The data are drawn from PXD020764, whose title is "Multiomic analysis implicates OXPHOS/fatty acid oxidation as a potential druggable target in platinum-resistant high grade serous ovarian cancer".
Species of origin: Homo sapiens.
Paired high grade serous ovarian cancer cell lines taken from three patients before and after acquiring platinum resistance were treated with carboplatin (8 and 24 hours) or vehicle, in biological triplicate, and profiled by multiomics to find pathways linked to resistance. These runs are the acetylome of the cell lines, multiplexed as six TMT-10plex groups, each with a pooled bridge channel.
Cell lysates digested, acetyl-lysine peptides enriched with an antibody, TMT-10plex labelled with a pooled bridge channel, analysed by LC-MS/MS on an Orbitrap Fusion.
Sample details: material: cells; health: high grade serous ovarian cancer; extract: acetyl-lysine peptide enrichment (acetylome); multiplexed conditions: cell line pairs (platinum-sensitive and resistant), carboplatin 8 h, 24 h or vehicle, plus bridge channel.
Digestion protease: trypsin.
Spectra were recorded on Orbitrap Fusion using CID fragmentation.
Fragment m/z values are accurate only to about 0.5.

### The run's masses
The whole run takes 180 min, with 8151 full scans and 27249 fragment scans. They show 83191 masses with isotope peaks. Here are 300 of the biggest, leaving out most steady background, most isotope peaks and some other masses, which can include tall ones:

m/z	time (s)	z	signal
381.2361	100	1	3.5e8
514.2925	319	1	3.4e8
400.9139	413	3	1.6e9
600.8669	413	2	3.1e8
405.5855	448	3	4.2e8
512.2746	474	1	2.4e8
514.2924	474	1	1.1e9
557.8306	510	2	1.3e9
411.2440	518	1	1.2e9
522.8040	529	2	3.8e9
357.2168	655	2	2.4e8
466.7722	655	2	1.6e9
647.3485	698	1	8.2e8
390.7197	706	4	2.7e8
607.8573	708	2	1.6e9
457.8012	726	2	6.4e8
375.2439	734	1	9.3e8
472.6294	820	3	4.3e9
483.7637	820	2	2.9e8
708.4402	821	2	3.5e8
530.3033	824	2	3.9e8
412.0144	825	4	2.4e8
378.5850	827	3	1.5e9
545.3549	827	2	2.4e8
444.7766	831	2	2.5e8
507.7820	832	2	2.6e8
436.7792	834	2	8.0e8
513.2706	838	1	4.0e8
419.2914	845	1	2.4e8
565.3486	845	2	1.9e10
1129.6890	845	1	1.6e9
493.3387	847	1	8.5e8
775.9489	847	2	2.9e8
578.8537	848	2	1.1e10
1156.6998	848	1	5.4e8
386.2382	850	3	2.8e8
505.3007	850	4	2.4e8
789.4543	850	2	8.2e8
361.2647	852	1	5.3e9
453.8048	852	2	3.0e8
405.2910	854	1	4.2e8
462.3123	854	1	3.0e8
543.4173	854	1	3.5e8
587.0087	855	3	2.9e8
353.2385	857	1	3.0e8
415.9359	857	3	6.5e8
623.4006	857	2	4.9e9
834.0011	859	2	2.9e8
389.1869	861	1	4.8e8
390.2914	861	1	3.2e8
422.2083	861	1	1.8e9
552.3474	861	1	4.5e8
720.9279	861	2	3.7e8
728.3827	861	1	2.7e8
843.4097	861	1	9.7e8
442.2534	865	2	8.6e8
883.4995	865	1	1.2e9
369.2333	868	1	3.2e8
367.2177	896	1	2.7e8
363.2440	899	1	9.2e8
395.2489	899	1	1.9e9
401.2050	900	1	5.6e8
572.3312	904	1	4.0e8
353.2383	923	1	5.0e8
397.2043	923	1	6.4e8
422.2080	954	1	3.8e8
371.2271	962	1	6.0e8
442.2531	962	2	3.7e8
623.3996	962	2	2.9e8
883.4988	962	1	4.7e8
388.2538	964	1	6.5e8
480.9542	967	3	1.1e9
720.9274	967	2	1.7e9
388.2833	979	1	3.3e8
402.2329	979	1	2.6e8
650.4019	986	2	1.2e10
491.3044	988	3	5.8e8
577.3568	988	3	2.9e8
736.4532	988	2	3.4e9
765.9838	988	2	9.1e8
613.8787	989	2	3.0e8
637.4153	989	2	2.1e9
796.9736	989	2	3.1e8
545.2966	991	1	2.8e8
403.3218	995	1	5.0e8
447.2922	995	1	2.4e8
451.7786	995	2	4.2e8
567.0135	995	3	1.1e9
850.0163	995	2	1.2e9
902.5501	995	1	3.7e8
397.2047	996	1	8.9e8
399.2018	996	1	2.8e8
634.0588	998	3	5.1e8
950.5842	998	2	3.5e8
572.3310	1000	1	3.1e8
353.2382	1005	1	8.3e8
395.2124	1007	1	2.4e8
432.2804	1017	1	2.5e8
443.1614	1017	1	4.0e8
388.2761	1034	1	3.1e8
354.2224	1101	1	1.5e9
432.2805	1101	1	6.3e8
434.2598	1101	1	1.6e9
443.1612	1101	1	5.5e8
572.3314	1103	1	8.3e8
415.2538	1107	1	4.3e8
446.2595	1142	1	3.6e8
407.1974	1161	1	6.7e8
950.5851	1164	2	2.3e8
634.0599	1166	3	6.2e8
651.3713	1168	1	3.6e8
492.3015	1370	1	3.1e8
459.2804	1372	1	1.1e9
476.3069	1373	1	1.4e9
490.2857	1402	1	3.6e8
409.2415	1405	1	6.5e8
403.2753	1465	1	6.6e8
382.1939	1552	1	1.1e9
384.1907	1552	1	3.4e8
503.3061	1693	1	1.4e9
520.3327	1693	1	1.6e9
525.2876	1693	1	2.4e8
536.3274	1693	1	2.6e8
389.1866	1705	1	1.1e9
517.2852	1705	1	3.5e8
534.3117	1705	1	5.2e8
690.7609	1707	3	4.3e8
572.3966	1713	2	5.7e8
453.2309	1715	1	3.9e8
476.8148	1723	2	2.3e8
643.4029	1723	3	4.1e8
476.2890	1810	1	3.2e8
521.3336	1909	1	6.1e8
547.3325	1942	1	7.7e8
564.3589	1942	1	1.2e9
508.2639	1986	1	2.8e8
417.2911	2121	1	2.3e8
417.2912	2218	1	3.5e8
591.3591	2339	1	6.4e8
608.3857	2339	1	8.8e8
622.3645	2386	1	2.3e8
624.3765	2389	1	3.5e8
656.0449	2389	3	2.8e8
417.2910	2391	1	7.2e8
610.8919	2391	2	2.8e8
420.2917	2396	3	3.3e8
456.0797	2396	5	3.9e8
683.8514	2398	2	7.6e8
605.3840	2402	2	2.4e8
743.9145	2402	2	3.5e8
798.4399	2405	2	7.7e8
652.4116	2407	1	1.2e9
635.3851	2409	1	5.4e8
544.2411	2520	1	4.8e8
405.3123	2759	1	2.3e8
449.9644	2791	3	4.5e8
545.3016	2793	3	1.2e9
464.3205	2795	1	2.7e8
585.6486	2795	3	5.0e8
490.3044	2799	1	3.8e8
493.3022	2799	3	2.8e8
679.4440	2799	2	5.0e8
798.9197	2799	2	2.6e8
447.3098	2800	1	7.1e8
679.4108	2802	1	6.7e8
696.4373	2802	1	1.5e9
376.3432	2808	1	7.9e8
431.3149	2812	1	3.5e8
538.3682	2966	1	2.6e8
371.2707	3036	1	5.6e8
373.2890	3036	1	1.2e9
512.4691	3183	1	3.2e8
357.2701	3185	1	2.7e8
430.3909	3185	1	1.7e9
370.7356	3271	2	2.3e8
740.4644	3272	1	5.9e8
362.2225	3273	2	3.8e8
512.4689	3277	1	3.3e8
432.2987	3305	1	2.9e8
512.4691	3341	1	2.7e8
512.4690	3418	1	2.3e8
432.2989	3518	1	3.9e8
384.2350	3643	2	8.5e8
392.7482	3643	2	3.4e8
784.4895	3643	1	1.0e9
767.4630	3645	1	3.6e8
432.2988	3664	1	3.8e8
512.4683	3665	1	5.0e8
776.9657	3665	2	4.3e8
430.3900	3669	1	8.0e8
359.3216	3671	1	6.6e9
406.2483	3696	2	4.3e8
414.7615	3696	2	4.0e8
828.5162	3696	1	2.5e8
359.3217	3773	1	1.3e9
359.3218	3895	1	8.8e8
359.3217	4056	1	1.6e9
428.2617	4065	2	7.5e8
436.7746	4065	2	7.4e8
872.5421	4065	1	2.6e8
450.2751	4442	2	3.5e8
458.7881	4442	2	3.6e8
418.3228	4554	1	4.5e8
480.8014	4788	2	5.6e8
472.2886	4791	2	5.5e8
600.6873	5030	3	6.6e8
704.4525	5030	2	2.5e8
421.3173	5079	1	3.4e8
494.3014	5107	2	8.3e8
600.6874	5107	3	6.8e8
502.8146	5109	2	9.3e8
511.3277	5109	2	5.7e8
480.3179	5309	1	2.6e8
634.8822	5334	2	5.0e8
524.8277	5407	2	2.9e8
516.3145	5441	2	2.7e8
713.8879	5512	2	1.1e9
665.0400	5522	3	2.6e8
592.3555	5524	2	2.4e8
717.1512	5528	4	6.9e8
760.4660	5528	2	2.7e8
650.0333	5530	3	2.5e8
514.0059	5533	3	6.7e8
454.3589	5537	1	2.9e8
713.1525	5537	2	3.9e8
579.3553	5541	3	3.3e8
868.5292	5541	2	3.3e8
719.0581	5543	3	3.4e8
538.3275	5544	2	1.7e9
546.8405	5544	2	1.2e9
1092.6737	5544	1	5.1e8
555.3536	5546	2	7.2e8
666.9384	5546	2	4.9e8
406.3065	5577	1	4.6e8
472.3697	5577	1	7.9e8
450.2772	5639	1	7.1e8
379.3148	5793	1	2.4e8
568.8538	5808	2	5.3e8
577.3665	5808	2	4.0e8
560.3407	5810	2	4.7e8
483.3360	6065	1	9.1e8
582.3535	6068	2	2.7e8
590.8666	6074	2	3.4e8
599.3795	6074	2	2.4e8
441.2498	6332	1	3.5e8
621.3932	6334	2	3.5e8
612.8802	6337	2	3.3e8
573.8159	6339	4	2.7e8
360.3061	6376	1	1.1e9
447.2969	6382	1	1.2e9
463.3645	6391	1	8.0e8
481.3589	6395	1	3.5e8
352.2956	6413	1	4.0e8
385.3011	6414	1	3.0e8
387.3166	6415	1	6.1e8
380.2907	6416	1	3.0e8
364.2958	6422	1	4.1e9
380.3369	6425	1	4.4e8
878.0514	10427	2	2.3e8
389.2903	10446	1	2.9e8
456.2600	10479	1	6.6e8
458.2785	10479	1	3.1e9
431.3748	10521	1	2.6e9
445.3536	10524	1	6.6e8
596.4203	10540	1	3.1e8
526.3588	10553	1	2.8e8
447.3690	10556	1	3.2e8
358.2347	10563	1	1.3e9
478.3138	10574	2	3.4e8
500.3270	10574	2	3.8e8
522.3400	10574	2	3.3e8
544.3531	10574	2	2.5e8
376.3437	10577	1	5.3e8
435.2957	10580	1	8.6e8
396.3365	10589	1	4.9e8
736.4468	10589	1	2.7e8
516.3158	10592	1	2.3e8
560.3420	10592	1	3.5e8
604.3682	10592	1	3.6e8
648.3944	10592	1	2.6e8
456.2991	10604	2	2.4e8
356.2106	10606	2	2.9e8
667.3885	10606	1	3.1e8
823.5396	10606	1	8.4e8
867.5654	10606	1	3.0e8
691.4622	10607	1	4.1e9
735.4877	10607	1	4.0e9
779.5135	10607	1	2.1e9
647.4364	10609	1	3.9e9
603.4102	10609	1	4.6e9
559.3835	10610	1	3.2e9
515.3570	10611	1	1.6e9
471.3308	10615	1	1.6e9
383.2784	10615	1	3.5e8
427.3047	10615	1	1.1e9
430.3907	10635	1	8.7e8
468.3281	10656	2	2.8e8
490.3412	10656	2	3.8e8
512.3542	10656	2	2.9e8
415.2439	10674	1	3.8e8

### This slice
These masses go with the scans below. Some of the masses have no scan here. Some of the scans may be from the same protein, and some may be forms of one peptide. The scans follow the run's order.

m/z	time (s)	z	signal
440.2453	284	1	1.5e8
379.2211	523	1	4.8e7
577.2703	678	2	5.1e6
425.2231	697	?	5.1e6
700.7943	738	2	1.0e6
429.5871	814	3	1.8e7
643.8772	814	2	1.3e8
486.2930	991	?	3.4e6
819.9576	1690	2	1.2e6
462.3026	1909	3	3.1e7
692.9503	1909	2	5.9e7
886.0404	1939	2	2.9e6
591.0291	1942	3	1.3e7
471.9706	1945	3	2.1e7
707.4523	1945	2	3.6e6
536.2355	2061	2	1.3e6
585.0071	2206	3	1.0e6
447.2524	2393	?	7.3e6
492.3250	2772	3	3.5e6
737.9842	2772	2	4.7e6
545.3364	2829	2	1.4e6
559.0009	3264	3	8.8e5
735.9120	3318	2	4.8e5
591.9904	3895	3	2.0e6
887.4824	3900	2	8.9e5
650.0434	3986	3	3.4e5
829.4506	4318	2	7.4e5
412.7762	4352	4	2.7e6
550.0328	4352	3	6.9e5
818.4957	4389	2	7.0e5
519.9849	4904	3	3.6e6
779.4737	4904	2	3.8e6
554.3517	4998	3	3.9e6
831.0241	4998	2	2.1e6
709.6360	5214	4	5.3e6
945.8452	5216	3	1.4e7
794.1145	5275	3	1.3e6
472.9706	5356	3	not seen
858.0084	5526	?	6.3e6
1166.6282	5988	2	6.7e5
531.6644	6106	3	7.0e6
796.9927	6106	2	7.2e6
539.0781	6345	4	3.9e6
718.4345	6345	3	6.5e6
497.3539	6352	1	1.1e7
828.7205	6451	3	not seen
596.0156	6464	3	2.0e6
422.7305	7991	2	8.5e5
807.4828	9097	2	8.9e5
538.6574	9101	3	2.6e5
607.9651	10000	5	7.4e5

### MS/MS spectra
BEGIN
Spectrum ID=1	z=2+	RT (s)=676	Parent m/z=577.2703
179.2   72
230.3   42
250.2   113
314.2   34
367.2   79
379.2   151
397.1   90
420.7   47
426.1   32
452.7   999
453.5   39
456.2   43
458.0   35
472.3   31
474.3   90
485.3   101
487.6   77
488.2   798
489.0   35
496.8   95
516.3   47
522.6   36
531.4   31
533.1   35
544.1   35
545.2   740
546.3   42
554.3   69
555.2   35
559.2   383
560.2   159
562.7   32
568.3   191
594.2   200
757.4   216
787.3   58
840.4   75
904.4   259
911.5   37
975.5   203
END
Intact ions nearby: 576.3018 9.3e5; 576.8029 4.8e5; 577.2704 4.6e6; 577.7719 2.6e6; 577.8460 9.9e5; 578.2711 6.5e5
Call: unknown

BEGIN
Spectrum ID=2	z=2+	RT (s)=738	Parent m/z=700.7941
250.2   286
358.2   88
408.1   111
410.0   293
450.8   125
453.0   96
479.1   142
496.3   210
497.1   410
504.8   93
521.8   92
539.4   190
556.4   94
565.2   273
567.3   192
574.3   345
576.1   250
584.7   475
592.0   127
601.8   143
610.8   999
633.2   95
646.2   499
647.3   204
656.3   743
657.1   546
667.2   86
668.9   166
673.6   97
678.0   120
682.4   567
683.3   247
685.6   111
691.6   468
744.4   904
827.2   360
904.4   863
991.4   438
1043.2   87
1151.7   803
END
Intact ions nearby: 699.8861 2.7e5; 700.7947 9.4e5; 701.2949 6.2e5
Call: (tmt)-GASEK(ac)C(cam)SC(cam)C(cam)A, 99%
Source protein: Metallothionein-1E (MT1E, P04732) (or a close relative)
Labelled peaks: b5 at 744.4; b6 at 904.4; b9++ at 656.3; y5 at 657.1; precursor-H2O++ at 691.6; b7 at 991.4; y4 at 497.1; y6 at 827.2; b4 at 574.3; y3 at 410.0; y2 at 250.2; b7++ at 496.3; y4-H2O or y7++ at 479.1; b2 at 358.2; y8 at 1043.2

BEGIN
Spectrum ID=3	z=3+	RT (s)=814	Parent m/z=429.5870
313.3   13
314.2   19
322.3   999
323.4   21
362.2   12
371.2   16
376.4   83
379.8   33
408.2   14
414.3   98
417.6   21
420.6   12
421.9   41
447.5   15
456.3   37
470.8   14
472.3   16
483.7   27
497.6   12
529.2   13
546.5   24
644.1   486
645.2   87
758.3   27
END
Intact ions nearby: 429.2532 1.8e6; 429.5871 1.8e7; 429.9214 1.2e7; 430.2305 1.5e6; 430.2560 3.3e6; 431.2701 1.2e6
Call: (tmt)-NQGDPK(ac)K(tmt), 99%
Source protein: Nucleolin (NCL, P19338)
Labelled peaks: y3++ or b4++ at 322.3; b4 at 644.1; b4 iso1 at 645.2; y1 at 376.4; b6++ at 456.3; y4++ at 379.8; y4 at 758.3; y2 at 546.5

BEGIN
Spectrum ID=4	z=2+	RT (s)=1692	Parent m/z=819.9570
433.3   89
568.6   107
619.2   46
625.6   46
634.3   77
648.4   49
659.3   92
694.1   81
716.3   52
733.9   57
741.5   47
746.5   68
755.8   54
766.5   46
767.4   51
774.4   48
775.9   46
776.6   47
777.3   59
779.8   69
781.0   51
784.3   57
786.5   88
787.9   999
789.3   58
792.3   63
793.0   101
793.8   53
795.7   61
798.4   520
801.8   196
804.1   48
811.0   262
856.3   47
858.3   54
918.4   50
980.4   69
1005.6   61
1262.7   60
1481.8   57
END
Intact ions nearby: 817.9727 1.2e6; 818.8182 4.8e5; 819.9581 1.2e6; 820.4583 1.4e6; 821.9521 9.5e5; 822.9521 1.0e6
Call: (tmt)-FSK(ac)SATSPEGK(tmt), 99%
Source protein: Elongation factor 2 (EEF2, P13639)
Labelled peaks: precursor-H2O++ at 811.0; y4 at 659.3; y2 at 433.3; b3 at 634.3; b7 at 980.4; y5 at 746.5; b5 at 792.3; y8 at 1005.6; y10 at 1262.7; y7 at 918.4; b5-H2O at 774.4

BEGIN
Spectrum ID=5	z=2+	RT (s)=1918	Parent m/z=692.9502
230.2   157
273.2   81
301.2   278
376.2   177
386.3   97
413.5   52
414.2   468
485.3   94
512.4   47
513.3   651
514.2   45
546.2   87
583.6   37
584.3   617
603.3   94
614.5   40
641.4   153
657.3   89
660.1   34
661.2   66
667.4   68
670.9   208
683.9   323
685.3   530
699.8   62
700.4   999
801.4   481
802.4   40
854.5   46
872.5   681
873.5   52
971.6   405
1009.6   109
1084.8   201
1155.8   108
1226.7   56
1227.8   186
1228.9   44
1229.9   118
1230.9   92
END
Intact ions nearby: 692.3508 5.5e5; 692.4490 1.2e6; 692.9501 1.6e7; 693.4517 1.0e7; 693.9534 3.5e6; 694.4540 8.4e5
Call: (tmt)-ALVATPGK(ac)K(tmt), 99%
Source protein: Nucleolin (NCL, P19338)
Labelled peaks: y4 at 700.4; y6 at 872.5; b3 at 513.3; b4 at 584.3; b5 at 685.3; y5 at 801.4; b2 at 414.2; y7 at 971.6; precursor-H2O++ at 683.9; b1 at 301.2; y8 at 1084.8; y1 at 376.2; b8 at 1009.6; a2 at 386.3; a3 at 485.3; y3 at 603.3; a5 at 657.3; y2 at 546.2; a1 at 273.2; b5-H2O at 667.4; y6 iso1 at 873.5; y6-H2O at 854.5; b3 iso1 at 514.2; y5 iso1 at 802.4

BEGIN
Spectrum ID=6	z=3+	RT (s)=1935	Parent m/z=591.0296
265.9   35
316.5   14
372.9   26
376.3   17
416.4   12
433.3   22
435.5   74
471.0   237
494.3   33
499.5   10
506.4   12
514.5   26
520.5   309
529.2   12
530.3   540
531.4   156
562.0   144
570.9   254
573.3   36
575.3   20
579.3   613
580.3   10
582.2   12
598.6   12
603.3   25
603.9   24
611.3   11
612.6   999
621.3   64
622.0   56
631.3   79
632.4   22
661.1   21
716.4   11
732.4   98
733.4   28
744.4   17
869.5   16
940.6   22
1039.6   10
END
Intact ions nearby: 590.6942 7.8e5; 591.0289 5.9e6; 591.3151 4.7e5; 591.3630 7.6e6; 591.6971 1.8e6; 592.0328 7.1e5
Call: (tmt)-TVTPAK(ac)AVTTPGK(tmt), 99%
Source protein: Nucleolin (NCL, P19338)
Labelled peaks: y3 at 530.3; b8++ at 520.5; b9++ at 570.9; b7++ at 471.0; b9-H2O++ at 562.0; y5 at 732.4; y4 at 631.3; b6++ at 435.5; y3++ at 265.9; y5 iso1 at 733.4; b7 at 940.6; y2 at 433.3; y4 iso1 at 632.4; b11-H2O++ at 661.1

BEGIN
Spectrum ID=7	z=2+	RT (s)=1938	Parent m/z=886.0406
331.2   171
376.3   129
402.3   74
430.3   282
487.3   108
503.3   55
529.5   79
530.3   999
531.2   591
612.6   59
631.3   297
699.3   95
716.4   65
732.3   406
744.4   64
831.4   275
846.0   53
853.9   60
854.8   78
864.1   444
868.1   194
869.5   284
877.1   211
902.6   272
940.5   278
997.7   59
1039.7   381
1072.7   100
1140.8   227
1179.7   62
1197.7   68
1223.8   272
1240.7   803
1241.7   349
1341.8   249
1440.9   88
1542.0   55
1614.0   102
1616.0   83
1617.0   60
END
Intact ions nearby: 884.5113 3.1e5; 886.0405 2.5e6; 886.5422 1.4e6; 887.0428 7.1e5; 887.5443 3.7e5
The same neutral mass as scan 6, in a different charge state and at about the same time. The peaks in common include that scan's b7, y3, y4 and y5.
Call: (tmt)-TVTPAK(ac)AVTTPGK(tmt), 99%
Source protein: Nucleolin (NCL, P19338)
Labelled peaks: y3 at 530.3; y10 at 1240.7; y5 at 732.3; b8 at 1039.7; y4 at 631.3; b6 at 869.5; b2 at 430.3; b7 at 940.5; y6 at 831.4; y7 at 902.6; b10-H2O or y10-NH3 at 1223.8; y11 at 1341.8; b9 at 1140.8; precursor-H2O++ at 877.1; b1 at 331.2; y1 at 376.3; y8 at 1072.7; b5 at 699.3; y12 at 1440.9; a2 at 402.3; a3 at 503.3

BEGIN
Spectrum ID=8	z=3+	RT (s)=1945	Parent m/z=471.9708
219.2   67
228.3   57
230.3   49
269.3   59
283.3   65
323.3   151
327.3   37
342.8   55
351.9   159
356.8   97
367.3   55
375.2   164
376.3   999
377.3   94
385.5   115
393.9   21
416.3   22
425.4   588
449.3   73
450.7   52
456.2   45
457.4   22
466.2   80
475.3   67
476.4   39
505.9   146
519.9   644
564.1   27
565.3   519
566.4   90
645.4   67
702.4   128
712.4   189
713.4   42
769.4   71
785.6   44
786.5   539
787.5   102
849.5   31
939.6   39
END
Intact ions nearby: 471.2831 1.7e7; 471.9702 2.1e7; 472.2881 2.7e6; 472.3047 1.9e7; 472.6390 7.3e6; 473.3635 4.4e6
Call: (tmt)-HVVFGK(ac)VK(tmt), 99%
Source protein: Peptidyl-prolyl cis-trans isomerase A (PPIA, P62937)
Labelled peaks: y1 at 376.3; b7++ at 519.9; y5++ at 425.4; b3 at 565.3; b4 at 712.4; y4++ at 351.9; y3++ at 323.3; y4 at 702.4; b5++ at 385.5; b4++ at 356.8; y1 iso1 at 377.3; b3 iso1 at 566.4; b2 at 466.2; b5 at 769.4; y3 at 645.4; y2 at 475.3; b3++ at 283.3; b4 iso1 at 713.4; b6 at 939.6; y5 at 849.5

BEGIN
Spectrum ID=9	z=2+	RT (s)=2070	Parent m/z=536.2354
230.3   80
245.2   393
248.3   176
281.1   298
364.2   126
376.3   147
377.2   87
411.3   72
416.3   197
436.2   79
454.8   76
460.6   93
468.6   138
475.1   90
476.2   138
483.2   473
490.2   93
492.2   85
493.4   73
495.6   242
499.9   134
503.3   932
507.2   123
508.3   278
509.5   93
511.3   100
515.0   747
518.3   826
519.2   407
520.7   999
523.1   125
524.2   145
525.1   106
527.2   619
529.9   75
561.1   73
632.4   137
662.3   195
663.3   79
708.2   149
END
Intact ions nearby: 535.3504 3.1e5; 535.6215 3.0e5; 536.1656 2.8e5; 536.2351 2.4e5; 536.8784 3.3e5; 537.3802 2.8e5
Call: none found

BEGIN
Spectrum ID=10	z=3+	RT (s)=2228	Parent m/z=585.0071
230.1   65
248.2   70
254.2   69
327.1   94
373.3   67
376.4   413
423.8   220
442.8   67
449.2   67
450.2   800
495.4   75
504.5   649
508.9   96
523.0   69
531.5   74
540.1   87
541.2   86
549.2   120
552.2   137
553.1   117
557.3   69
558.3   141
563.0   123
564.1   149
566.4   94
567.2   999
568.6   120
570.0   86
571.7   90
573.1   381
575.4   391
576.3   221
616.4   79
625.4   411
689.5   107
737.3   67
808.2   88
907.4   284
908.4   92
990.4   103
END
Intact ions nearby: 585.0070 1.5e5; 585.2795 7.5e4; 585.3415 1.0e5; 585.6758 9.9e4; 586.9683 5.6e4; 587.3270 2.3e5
Call: (tmt)-VQFSTDSRVQK(tmt), 25%; other, 75%
Source protein: Protein unc-45 homolog B (UNC45B, Q8IWX7), if the peptide is right
Labelled peaks: y2 at 504.5; y1 at 376.4; b9++ at 625.4; y8++ at 575.4; b6 at 907.4; y5++ at 423.8; b10++ at 689.5; b6 iso1 at 908.4; b9-H2O++ at 616.4; y7-H2O++ at 523.0

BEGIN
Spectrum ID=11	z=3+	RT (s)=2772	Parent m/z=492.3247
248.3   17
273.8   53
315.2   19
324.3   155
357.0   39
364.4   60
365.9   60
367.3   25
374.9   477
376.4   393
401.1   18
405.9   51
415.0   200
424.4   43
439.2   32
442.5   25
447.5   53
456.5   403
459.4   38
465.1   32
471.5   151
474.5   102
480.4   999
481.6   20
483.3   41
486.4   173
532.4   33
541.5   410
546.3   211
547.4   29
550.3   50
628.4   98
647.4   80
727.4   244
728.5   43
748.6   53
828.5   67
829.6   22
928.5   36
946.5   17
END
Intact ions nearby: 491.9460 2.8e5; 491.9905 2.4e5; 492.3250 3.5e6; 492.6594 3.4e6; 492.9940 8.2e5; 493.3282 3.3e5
Call: (tmt)-VVTVVTTK(ac)K(tmt), 99%
Source protein: Probable ATP-dependent RNA helicase DDX46 (DDX46, Q7L014)
Labelled peaks: y4++ at 374.9; b8-H2O++ at 541.5; b7-H2O++ at 456.5; y1 at 376.4; b5 at 727.4; y2 at 546.3; b6++ at 415.0; precursor-H2O+++ at 486.4; y3++ at 324.3; b4 at 628.4; y3 at 647.4; b6 at 828.5; b5++ at 364.4; y4 at 748.6; y2++ at 273.8; b6-H2O++ at 405.9; b8++ at 550.3; b5 iso1 at 728.5; y5++ at 424.4; y6-H2O at 928.5; y2 iso1 at 547.4; b6 iso1 at 829.6; y6 at 946.5

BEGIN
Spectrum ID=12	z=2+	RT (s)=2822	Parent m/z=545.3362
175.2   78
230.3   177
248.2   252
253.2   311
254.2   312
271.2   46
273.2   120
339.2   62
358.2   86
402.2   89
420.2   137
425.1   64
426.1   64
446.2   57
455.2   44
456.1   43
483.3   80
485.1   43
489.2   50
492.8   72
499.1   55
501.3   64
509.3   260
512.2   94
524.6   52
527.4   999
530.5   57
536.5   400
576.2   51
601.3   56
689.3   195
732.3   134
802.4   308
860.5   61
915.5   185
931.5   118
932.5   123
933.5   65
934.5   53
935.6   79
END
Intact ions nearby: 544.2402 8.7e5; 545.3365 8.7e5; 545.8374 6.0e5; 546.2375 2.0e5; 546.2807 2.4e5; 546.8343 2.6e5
Call: (tmt)-QMSLLLR, 85%; other, 15%
Source protein: ATP synthase F(1) complex subunit alpha, mitochondrial (ATP5F1A, P25705)
Labelled peaks: precursor-H2O++ at 536.5; b5 at 802.4; b4 at 689.3; b6 at 915.5; y6 at 732.3; b1 at 358.2; y1 at 175.2; y5 at 601.3; b3 at 576.2; b2 at 489.2; y2-NH3 at 271.2

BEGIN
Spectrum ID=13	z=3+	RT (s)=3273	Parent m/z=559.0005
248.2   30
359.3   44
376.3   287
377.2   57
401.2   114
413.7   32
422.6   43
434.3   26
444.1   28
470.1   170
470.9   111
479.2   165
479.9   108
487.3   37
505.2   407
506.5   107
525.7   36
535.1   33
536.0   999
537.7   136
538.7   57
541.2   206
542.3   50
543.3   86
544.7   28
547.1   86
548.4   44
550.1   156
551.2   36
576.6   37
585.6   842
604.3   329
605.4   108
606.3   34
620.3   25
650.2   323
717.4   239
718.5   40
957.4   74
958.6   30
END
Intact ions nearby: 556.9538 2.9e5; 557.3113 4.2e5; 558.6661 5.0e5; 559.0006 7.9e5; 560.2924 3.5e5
Call: (tmt)-NAGVEGSLIVEK(tmt) with an M+1 precursor, 90%; (tmt)-QLQTAVSNVEK(tmt), 5%
Another sequence also explains some of the peaks.
Source protein: 60 kDa heat shock protein, mitochondrial (HSPD1, P10809)
Labelled peaks (best match): b9++ at 536.0; b10++ at 585.6; y2 at 505.2; y3 at 604.3; b11++ at 650.2; y1 at 376.3; y4 at 717.4; b8-H2O++ at 470.1; b8++ at 479.2; y3 iso1 at 605.4; a4 or y8-H2O++ at 543.3; b8 at 957.4; y1 iso1 at 377.2; b7++ at 422.6; y4 iso1 at 718.5; y2-H2O at 487.3; b7-H2O++ at 413.7; b8 iso1 at 958.6

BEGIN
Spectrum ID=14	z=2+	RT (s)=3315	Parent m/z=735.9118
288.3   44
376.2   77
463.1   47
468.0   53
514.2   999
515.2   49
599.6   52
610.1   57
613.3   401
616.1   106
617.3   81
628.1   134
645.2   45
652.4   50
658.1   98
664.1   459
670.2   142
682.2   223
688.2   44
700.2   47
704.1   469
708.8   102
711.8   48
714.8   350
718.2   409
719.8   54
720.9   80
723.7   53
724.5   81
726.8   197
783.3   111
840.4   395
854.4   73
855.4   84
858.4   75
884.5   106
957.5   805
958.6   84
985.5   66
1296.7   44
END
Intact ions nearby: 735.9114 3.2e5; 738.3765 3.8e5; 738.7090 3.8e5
Call: (ac)-ATVTATTK(ac)VPEIR, 99%
Source protein: RuvB-like 2 (RUVBL2, Q9Y230)
Labelled peaks: y4 at 514.2; b9 at 957.5; y5 at 613.3; b8-H2O at 840.4; precursor-H2O++ at 726.8; b7-H2O at 670.2; y6 at 783.3; y7 at 884.5; b9 iso1 at 958.6; b8 at 858.4; y8 at 985.5; b5-H2O at 468.0; y4 iso1 at 515.2; y2 at 288.3; b7 at 688.2; b12 at 1296.7

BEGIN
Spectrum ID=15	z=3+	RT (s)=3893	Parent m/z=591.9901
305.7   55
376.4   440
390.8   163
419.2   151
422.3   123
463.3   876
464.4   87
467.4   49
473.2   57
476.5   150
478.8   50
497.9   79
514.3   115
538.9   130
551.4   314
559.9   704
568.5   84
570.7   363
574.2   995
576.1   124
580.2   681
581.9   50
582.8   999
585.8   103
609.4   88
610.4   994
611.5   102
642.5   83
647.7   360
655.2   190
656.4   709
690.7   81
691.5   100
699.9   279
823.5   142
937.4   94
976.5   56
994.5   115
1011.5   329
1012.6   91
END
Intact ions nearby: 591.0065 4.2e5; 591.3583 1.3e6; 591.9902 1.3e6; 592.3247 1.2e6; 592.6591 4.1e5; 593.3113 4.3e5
Call: (tmt)-YFDPANGK(ac)FSK(tmt), 99%
Source protein: Elongation factor 2 (EEF2, P13639)
Labelled peaks: b8++ at 582.8; y3 at 610.4; y2 at 463.3; b9++ at 656.4; y1 at 376.4; b10++ at 699.9; b3 at 655.2; y4++ at 390.8; y5++ at 419.2; y6++ at 476.5; b5 at 823.5; b7 at 994.5; y3 iso1 at 611.5; y10++ at 691.5; b6 at 937.4; y2 iso1 at 464.4; b7++ at 497.9; b7-H2O at 976.5; y3++ at 305.7; y6-H2O++ at 467.4

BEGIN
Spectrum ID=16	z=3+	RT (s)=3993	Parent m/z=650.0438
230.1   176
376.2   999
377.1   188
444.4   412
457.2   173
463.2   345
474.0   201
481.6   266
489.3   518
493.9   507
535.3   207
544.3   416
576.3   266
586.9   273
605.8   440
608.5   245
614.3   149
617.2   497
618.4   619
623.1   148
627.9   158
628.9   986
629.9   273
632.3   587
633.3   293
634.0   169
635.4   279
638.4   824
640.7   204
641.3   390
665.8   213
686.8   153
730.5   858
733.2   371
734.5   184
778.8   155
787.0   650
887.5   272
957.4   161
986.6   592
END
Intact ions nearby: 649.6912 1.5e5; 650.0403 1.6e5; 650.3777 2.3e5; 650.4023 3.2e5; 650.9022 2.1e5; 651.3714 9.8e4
Call: (tmt)-NLPYK(ac)VTQDELK(tmt), 99%
Source protein: Nucleolin (NCL, P19338)
Labelled peaks: y1 at 376.2; b10++ at 730.5; b11++ at 787.0; y3 at 618.4; b6 at 986.6; y2 at 489.3; b6++ at 493.9; b7++ at 544.3; b5++ at 444.4; y4 at 733.2; b5 at 887.5; y6++ at 481.6; b8++ at 608.5; b9++ at 665.8; b7-H2O++ at 535.3; y1 iso1 at 377.1; b2 at 457.2

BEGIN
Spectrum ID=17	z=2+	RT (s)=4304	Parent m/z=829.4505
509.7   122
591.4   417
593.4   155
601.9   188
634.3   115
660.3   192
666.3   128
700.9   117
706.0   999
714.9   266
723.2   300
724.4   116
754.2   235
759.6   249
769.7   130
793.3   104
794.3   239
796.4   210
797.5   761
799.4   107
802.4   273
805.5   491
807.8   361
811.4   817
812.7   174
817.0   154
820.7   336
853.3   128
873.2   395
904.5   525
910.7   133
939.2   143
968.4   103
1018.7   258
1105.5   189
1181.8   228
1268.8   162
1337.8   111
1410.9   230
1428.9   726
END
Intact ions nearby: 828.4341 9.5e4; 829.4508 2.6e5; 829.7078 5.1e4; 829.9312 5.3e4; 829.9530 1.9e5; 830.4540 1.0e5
Call: (tmt)-HLILVVNYSC(cam)PN, 99%
Source protein: Probable ATP-dependent RNA helicase DDX46 (DDX46, Q7L014)
Labelled peaks: b10 at 1428.9; b6 at 904.5; b5 at 805.5; b8++ at 591.4; precursor-H2O++ at 820.7; b7 at 1018.7; y6 at 754.2; b10-H2O at 1410.9; b8 at 1181.8; b9 at 1268.8; b3 at 593.4; y7 at 853.3

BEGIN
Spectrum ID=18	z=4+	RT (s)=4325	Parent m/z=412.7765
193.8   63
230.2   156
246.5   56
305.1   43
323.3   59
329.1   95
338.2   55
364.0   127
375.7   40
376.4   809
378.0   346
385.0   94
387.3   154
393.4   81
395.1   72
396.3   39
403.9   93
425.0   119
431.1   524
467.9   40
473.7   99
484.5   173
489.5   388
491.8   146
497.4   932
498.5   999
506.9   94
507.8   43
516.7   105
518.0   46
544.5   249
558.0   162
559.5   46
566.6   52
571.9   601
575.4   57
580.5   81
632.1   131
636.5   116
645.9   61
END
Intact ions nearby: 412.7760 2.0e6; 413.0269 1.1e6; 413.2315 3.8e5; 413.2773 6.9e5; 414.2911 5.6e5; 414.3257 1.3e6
Call: (tmt)-RIIRPFFLK(tmt), 95%
Source protein: Receptor expression-enhancing protein 5 (REEP5, Q00765)
Labelled peaks: y1 at 376.4; y2 at 489.5; y8++ at 632.1; y3 at 636.5; b6++ at 506.9; b4++ at 385.0; b7++ at 580.5; b1++ at 193.8; y7++ at 575.4

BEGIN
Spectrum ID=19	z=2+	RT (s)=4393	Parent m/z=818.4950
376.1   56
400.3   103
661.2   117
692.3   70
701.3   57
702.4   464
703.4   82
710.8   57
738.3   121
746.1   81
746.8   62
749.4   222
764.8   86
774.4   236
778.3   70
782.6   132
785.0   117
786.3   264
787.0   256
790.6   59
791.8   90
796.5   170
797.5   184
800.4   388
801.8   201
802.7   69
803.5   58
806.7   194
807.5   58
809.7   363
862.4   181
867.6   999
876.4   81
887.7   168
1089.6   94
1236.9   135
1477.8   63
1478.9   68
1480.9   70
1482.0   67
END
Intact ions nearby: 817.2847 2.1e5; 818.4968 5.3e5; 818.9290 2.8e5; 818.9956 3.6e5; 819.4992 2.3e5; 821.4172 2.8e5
Call: (tmt)-K(ac)FNILGTNTK(tmt), 99%
Source protein: Signal transducer and activator of transcription 3 (STAT3, P40763)
Labelled peaks: precursor-H2O++ at 809.7; b4 at 774.4; y5 at 749.4; y6 at 862.4; b5 at 887.7; y9 at 1236.9; b3 at 661.2; b1 at 400.3; y8 at 1089.6; y4 at 692.3; y1 at 376.1

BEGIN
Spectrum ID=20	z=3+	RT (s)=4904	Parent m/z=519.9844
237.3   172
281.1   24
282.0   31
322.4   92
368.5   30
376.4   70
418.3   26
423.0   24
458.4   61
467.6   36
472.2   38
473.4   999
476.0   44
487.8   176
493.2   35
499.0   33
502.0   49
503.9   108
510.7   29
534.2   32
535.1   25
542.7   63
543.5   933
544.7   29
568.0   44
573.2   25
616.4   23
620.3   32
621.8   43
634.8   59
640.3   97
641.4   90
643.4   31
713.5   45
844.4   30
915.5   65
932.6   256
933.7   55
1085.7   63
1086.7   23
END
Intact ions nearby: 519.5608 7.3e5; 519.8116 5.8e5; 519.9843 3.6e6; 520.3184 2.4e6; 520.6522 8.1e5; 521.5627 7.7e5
Call: (tmt)-VTLDWAK(ac)PK(tmt), 95%
Source protein: Nucleolin (NCL, P19338)
Labelled peaks: y2 at 473.4; b7++ or b3 at 543.5; y2++ at 237.3; y3++ at 322.4; y1 at 376.4; b6 at 915.5; b7 at 1085.7; b6++ at 458.4; y3 at 643.4; b5 at 844.4; b5++ at 423.0; b7 iso1 at 1086.7

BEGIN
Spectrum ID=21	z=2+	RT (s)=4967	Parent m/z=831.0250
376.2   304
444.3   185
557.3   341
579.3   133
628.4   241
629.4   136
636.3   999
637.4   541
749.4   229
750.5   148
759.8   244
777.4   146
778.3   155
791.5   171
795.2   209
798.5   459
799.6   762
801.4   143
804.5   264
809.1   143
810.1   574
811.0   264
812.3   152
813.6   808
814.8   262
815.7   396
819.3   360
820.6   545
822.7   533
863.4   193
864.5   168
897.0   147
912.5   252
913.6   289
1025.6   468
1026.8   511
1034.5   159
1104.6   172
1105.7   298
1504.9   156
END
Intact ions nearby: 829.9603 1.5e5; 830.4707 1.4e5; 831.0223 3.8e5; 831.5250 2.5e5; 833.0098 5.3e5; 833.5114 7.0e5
Call: (tmt)-TLLAK(ac)NLPYK(tmt), 99%
Source protein: Nucleolin (NCL, P19338)
Labelled peaks: y3 at 636.3; y3 iso1 at 637.4; b7 at 1025.6; b5 at 798.5; b3 at 557.3; y1 at 376.2; b8-NH3 at 1105.7; b6 at 912.5; b4 at 628.4; y4 at 749.4; y5 at 863.4; b2 at 444.3; y7 at 1104.6

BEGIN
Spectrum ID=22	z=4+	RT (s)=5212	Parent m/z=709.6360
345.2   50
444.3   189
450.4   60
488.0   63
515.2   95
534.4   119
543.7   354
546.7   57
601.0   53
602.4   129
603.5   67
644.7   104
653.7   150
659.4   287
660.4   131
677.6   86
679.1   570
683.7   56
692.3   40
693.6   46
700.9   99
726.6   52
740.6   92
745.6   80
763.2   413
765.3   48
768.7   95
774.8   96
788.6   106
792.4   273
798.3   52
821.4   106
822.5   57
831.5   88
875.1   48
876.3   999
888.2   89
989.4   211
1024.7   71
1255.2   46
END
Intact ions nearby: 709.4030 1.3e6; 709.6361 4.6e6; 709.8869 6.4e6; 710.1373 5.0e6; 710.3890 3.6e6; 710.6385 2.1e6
Call: (tmt)-GDFGPTLGLLRPAPEPEAEGSAVK(ac)R, 99%
Source protein: Myocyte-specific enhancer factor 2D (MEF2D, Q14814)
Labelled peaks: b15++ at 876.3; b11++ at 679.1; b13++ at 763.2; y10++ at 543.7; y6 at 659.4; b17++ at 989.4; y3 at 444.3; y6 iso1 at 660.4; y5 at 602.4; y4 at 515.2; y14++ at 740.6; b24+++ at 888.2; b18++ at 1024.7; y5 iso1 at 603.5; b10++ at 601.0; y2 at 345.2; y16++ at 875.1

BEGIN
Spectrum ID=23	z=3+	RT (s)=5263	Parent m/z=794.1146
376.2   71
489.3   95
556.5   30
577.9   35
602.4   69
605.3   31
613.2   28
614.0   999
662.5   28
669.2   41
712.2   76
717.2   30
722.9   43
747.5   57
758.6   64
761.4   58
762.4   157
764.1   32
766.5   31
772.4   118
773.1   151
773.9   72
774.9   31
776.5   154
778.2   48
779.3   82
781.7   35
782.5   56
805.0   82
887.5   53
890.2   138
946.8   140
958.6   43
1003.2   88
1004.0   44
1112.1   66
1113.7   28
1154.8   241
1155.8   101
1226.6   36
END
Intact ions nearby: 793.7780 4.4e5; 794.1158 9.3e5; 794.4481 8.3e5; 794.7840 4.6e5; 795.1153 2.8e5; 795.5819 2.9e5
Call: (tmt)-DRYYGINDPVADK(ac)LLK(tmt), 99%
Source protein: Pre-mRNA-splicing factor RBM22 (RBM22, Q9NW64)
Labelled peaks: b8++ at 614.0; y8 at 1154.8; b14++ at 946.8; b13++ at 890.2; y4 at 772.4; y8 iso1 at 1155.8; y2 at 489.3; b15++ at 1003.2; b12++ at 805.0; y1 at 376.2; y3 at 602.4; b11++ at 747.5; y5 at 887.5; y6 at 958.6; b8 at 1226.6; y8++ at 577.9; b7++ at 556.5; b9++ at 662.5

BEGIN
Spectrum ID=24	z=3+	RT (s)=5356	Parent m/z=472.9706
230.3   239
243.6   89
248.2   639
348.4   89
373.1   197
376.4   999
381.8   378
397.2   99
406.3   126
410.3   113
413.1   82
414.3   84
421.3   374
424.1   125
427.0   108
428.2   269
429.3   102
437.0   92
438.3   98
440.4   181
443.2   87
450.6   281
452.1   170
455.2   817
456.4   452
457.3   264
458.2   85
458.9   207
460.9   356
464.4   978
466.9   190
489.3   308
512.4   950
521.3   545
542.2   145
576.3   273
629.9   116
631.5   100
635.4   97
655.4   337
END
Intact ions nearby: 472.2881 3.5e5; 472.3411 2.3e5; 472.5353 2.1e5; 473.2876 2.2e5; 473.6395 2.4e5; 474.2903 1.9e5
Call: (tmt)-NVVIWSIK(tmt), 99%
Source protein: AP-1 complex subunit mu-2 (AP1M2, Q9Y6Q5)
Labelled peaks: y1 at 376.4; b7-H2O++ at 512.4; b7++ at 521.3; y4++ at 381.8; b5++ at 421.3; b4 at 655.4; y2 at 489.3; y3 at 576.3; precursor-H2O+++ at 466.9; y5++ at 438.3; b2 at 443.2

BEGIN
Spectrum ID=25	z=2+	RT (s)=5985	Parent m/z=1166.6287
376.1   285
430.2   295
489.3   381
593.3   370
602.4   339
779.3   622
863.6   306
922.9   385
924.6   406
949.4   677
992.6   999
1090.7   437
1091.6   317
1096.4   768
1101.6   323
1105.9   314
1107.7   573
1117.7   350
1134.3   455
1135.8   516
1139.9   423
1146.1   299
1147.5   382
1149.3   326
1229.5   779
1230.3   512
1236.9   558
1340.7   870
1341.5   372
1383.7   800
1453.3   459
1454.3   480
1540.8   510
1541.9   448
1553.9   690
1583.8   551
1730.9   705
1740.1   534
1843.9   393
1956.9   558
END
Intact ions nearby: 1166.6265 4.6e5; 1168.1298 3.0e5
Call: (tmt)-SIYGEK(ac)FEDENFILK(tmt), 99%
Source protein: Peptidyl-prolyl cis-trans isomerase A (PPIA, P62937)
Labelled peaks: y6 at 992.6; b9 at 1340.7; y9 at 1383.7; b7 at 1096.4; b12 at 1730.9; y10 at 1553.9; b6 at 949.4; b5 at 779.3; y7 at 1107.7; y8 at 1236.9; b14 at 1956.9; b11 at 1583.8; y12 at 1740.1; b13 at 1843.9; y2 at 489.3; b9 iso1 at 1341.5; b3 at 593.3; y3 at 602.4; y5 at 863.6; b2 at 430.2; y1 at 376.1

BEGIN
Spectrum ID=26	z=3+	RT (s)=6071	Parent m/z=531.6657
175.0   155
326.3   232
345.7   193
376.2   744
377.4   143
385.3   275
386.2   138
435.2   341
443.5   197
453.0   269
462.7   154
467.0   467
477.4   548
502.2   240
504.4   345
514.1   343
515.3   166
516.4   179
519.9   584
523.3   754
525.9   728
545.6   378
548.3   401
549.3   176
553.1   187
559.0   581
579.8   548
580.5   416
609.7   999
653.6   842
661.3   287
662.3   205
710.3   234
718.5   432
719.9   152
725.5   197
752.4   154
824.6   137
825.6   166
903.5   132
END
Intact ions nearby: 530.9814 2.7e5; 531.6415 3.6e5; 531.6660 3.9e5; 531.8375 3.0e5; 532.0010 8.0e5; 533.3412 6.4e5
Call: (tmt)-RALAQYLLFLR, 99%
Source protein: Peroxisomal membrane protein 2 (PXMP2, Q9NR77)
Labelled peaks: b9++ at 653.6; b7++ at 523.3; precursor-H2O+++ at 525.9; b8++ at 579.8; b6++ at 467.0; y4 at 548.3; y3 at 435.2; y5 at 661.3; b5++ at 385.3; b10++ at 710.3; y4 iso1 at 549.3; y1 at 175.0; y6 at 824.6

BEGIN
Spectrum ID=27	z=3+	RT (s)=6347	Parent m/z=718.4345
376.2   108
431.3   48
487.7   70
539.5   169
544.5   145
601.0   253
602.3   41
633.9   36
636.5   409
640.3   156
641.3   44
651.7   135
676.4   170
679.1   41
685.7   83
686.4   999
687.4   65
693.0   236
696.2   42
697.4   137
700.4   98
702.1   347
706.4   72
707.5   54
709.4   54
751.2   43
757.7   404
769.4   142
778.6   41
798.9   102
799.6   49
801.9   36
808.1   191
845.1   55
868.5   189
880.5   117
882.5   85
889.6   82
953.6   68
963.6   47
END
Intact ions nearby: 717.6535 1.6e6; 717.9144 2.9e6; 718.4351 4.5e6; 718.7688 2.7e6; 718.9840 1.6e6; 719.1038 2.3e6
Call: (tmt)-IHPFHILIALETYK(tmt), 99%
Source protein: RNA-binding protein RO60 (RO60, P10155)
Labelled peaks: b9++ at 636.5; b11++ at 757.7; b8++ at 601.0; b10++ at 693.0; b12++ at 808.1; y3 at 640.3; b7++ at 544.5; y4 at 769.4; b13-H2O++ at 880.5; y1 at 376.2; b12-H2O++ at 798.9; y5 at 882.5; b13++ at 889.6; b6++ at 487.7; y6 at 953.6; b5++ at 431.3; y3 iso1 at 641.3

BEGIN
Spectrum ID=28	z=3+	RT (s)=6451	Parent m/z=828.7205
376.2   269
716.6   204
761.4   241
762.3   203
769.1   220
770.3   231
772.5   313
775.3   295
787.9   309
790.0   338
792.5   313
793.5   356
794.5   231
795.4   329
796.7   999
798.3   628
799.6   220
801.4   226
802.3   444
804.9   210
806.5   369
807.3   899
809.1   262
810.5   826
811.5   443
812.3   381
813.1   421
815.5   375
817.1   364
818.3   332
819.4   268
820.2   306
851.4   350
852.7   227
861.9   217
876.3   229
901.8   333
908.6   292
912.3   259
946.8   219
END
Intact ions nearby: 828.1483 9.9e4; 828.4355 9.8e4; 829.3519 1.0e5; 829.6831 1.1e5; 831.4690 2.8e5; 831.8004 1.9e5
Call: no reliable match

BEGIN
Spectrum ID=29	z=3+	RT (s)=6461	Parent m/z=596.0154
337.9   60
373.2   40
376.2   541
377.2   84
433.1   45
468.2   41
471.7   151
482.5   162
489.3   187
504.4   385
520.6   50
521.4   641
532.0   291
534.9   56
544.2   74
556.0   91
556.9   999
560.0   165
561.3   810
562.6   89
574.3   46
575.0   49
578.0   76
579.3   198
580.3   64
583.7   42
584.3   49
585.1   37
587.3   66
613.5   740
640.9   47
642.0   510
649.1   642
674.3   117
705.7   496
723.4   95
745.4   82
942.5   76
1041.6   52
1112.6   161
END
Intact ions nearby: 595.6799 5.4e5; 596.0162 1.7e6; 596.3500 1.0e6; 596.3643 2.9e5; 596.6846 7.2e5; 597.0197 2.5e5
Call: (tmt)-LYC(cam)IYVAIGQK(tmt), 99%
Source protein: ATP synthase F(1) complex subunit alpha, mitochondrial (ATP5F1A, P25705)
Labelled peaks: b7++ at 556.9; y3 at 561.3; b8++ at 613.5; b6++ at 521.4; y1 at 376.2; b9++ at 642.0; b10++ at 705.7; y2 or y7++ at 504.4; b7 at 1112.6; b5++ at 471.7; y4 at 674.3; y1 iso1 at 377.2; y5 at 745.4; b5 at 942.5; y4++ at 337.9; b6 at 1041.6; y9++ at 640.9; y5++ at 373.2

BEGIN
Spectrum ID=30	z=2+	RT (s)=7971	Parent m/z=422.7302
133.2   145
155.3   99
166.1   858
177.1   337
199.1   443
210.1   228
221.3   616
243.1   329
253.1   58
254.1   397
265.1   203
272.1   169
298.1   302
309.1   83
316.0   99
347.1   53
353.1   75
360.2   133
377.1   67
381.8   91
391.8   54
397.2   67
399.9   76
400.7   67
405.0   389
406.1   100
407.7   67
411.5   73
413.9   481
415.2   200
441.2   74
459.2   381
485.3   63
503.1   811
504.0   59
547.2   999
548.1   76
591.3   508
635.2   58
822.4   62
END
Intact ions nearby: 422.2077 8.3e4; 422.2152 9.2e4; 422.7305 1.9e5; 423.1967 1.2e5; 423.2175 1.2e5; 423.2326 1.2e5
Call: none found

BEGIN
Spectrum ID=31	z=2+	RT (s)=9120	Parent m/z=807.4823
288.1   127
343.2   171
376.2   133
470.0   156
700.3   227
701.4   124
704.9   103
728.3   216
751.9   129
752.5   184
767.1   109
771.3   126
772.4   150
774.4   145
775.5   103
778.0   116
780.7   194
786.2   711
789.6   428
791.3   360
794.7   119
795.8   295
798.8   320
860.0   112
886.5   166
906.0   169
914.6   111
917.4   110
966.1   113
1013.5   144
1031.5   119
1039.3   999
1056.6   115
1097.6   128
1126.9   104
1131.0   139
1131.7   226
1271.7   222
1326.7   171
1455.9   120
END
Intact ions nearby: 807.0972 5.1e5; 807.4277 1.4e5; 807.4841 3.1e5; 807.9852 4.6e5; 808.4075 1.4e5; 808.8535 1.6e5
Call: (tmt)-LTNGIWVLAELR, 99%
Source protein: AP-1 complex subunit beta-1 (AP1B1, Q10567)
Labelled peaks: precursor-H2O++ at 798.8; y6 or a5 at 700.3; y11 at 1271.7; b5 at 728.3; b10 at 1326.7; b1 at 343.2; y7 at 886.5; b7 at 1013.5; y2 at 288.1; y9 at 1056.6; b6 at 914.6

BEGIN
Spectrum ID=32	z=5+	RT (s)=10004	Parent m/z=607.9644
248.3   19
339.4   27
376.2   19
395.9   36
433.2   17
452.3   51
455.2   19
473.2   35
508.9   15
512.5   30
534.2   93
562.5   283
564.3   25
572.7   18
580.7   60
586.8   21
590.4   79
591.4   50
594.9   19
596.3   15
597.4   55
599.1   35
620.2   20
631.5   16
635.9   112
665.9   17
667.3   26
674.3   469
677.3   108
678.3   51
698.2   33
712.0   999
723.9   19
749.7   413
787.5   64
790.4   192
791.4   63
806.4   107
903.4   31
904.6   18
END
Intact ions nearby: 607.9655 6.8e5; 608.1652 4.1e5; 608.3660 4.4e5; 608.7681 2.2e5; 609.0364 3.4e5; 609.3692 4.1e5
Call: (tmt)-IGLETSLRYAIQLITAASLVC(cam)RK(tmt) with an M+1 precursor, 75%; other, 25%
Source protein: RuvB-like 2 (RUVBL2, Q9Y230), if the peptide is right
Labelled peaks: y3-H2O or y10++ at 674.3; y13-NH3+++ or y13-H2O+++ at 562.5; b10++ at 667.3

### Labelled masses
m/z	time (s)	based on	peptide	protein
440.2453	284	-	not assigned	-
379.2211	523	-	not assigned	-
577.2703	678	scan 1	not assigned	-
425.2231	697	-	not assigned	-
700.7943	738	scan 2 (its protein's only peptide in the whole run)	(tmt)-GASEK(ac)C(cam)SC(cam)C(cam)A	MT1E (or a close relative) (rests on one peptide)
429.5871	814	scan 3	(tmt)-NQGDPK(ac)K(tmt)	NCL
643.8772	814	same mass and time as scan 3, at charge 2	(tmt)-NQGDPK(ac)K(tmt)	NCL
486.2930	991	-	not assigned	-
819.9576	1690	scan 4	(tmt)-FSK(ac)SATSPEGK(tmt)	EEF2
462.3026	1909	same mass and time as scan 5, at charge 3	(tmt)-ALVATPGK(ac)K(tmt)	NCL
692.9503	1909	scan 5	(tmt)-ALVATPGK(ac)K(tmt)	NCL
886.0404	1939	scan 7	(tmt)-TVTPAK(ac)AVTTPGK(tmt)	NCL
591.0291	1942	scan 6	(tmt)-TVTPAK(ac)AVTTPGK(tmt)	NCL
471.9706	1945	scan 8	(tmt)-HVVFGK(ac)VK(tmt)	PPIA
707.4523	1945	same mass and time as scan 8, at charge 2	(tmt)-HVVFGK(ac)VK(tmt)	PPIA
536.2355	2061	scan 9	not assigned	-
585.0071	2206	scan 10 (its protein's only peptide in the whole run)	(tmt)-VQFSTDSRVQK(tmt) (only a guess)	UNC45B, if the peptide is right (rests on one peptide)
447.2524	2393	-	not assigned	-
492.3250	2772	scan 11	(tmt)-VVTVVTTK(ac)K(tmt)	DDX46
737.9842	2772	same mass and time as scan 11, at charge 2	(tmt)-VVTVVTTK(ac)K(tmt)	DDX46
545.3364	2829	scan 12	(tmt)-QMSLLLR	ATP5F1A
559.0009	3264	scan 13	(tmt)-NAGVEGSLIVEK(tmt) with an M+1 precursor	HSPD1
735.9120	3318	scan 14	(ac)-ATVTATTK(ac)VPEIR	RUVBL2
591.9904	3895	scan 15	(tmt)-YFDPANGK(ac)FSK(tmt)	EEF2
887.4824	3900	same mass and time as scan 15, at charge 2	(tmt)-YFDPANGK(ac)FSK(tmt)	EEF2
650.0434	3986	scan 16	(tmt)-NLPYK(ac)VTQDELK(tmt)	NCL
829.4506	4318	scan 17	(tmt)-HLILVVNYSC(cam)PN	DDX46
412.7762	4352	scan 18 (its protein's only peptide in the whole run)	(tmt)-RIIRPFFLK(tmt)	REEP5 (rests on one peptide)
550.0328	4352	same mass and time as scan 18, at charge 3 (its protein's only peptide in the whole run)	(tmt)-RIIRPFFLK(tmt)	REEP5 (rests on one peptide)
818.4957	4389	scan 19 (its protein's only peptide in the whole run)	(tmt)-K(ac)FNILGTNTK(tmt)	STAT3 (rests on one peptide)
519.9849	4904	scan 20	(tmt)-VTLDWAK(ac)PK(tmt)	NCL
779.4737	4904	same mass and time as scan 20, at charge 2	(tmt)-VTLDWAK(ac)PK(tmt)	NCL
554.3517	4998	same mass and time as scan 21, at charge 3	(tmt)-TLLAK(ac)NLPYK(tmt)	NCL
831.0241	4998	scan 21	(tmt)-TLLAK(ac)NLPYK(tmt)	NCL
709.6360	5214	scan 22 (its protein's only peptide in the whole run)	(tmt)-GDFGPTLGLLRPAPEPEAEGSAVK(ac)R	MEF2D (rests on one peptide)
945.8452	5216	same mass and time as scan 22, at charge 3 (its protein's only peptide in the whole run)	(tmt)-GDFGPTLGLLRPAPEPEAEGSAVK(ac)R	MEF2D (rests on one peptide)
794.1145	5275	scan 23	(tmt)-DRYYGINDPVADK(ac)LLK(tmt)	RBM22
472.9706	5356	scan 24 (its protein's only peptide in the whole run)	(tmt)-NVVIWSIK(tmt)	AP1M2 (rests on one peptide)
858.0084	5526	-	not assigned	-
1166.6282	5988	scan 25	(tmt)-SIYGEK(ac)FEDENFILK(tmt)	PPIA
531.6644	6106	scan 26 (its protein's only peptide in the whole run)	(tmt)-RALAQYLLFLR	PXMP2 (rests on one peptide)
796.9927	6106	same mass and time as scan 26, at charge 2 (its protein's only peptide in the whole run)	(tmt)-RALAQYLLFLR	PXMP2 (rests on one peptide)
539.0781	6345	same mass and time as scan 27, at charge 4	(tmt)-IHPFHILIALETYK(tmt)	RO60
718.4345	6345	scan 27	(tmt)-IHPFHILIALETYK(tmt)	RO60
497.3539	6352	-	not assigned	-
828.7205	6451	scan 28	not assigned	-
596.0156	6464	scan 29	(tmt)-LYC(cam)IYVAIGQK(tmt)	ATP5F1A
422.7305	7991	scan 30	not assigned	-
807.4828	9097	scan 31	(tmt)-LTNGIWVLAELR	AP1B1
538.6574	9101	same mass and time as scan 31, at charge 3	(tmt)-LTNGIWVLAELR	AP1B1
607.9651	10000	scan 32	(tmt)-IGLETSLRYAIQLITAASLVC(cam)RK(tmt) with an M+1 precursor (uncertain)	RUVBL2, if the peptide is right

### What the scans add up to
- Scans 3, 5, 6, 7, 16, 20 and 21: 6 peptides of Nucleolin (NCL, P19338). These scans cover residues 10-16, 97-109, 117-125, 394-410 and 640-648 of its 710 residues.
- Scans 4 and 15: 2 peptides of Elongation factor 2 (EEF2, P13639). These scans cover residues 265-283 of its 858 residues.
- Scans 8 and 25: 2 peptides of Peptidyl-prolyl cis-trans isomerase A (PPIA, P62937). These scans cover residues 77-91 and 126-133 of its 165 residues.
- Scans 11 and 17: 2 peptides of Probable ATP-dependent RNA helicase DDX46 (DDX46, Q7L014). These scans cover residues 264-272 and 687-698 of its 1031 residues.
- Scans 12 and 29: 2 peptides of ATP synthase F(1) complex subunit alpha, mitochondrial (ATP5F1A, P25705). These scans cover residues 242-252 and 323-329 of its 553 residues.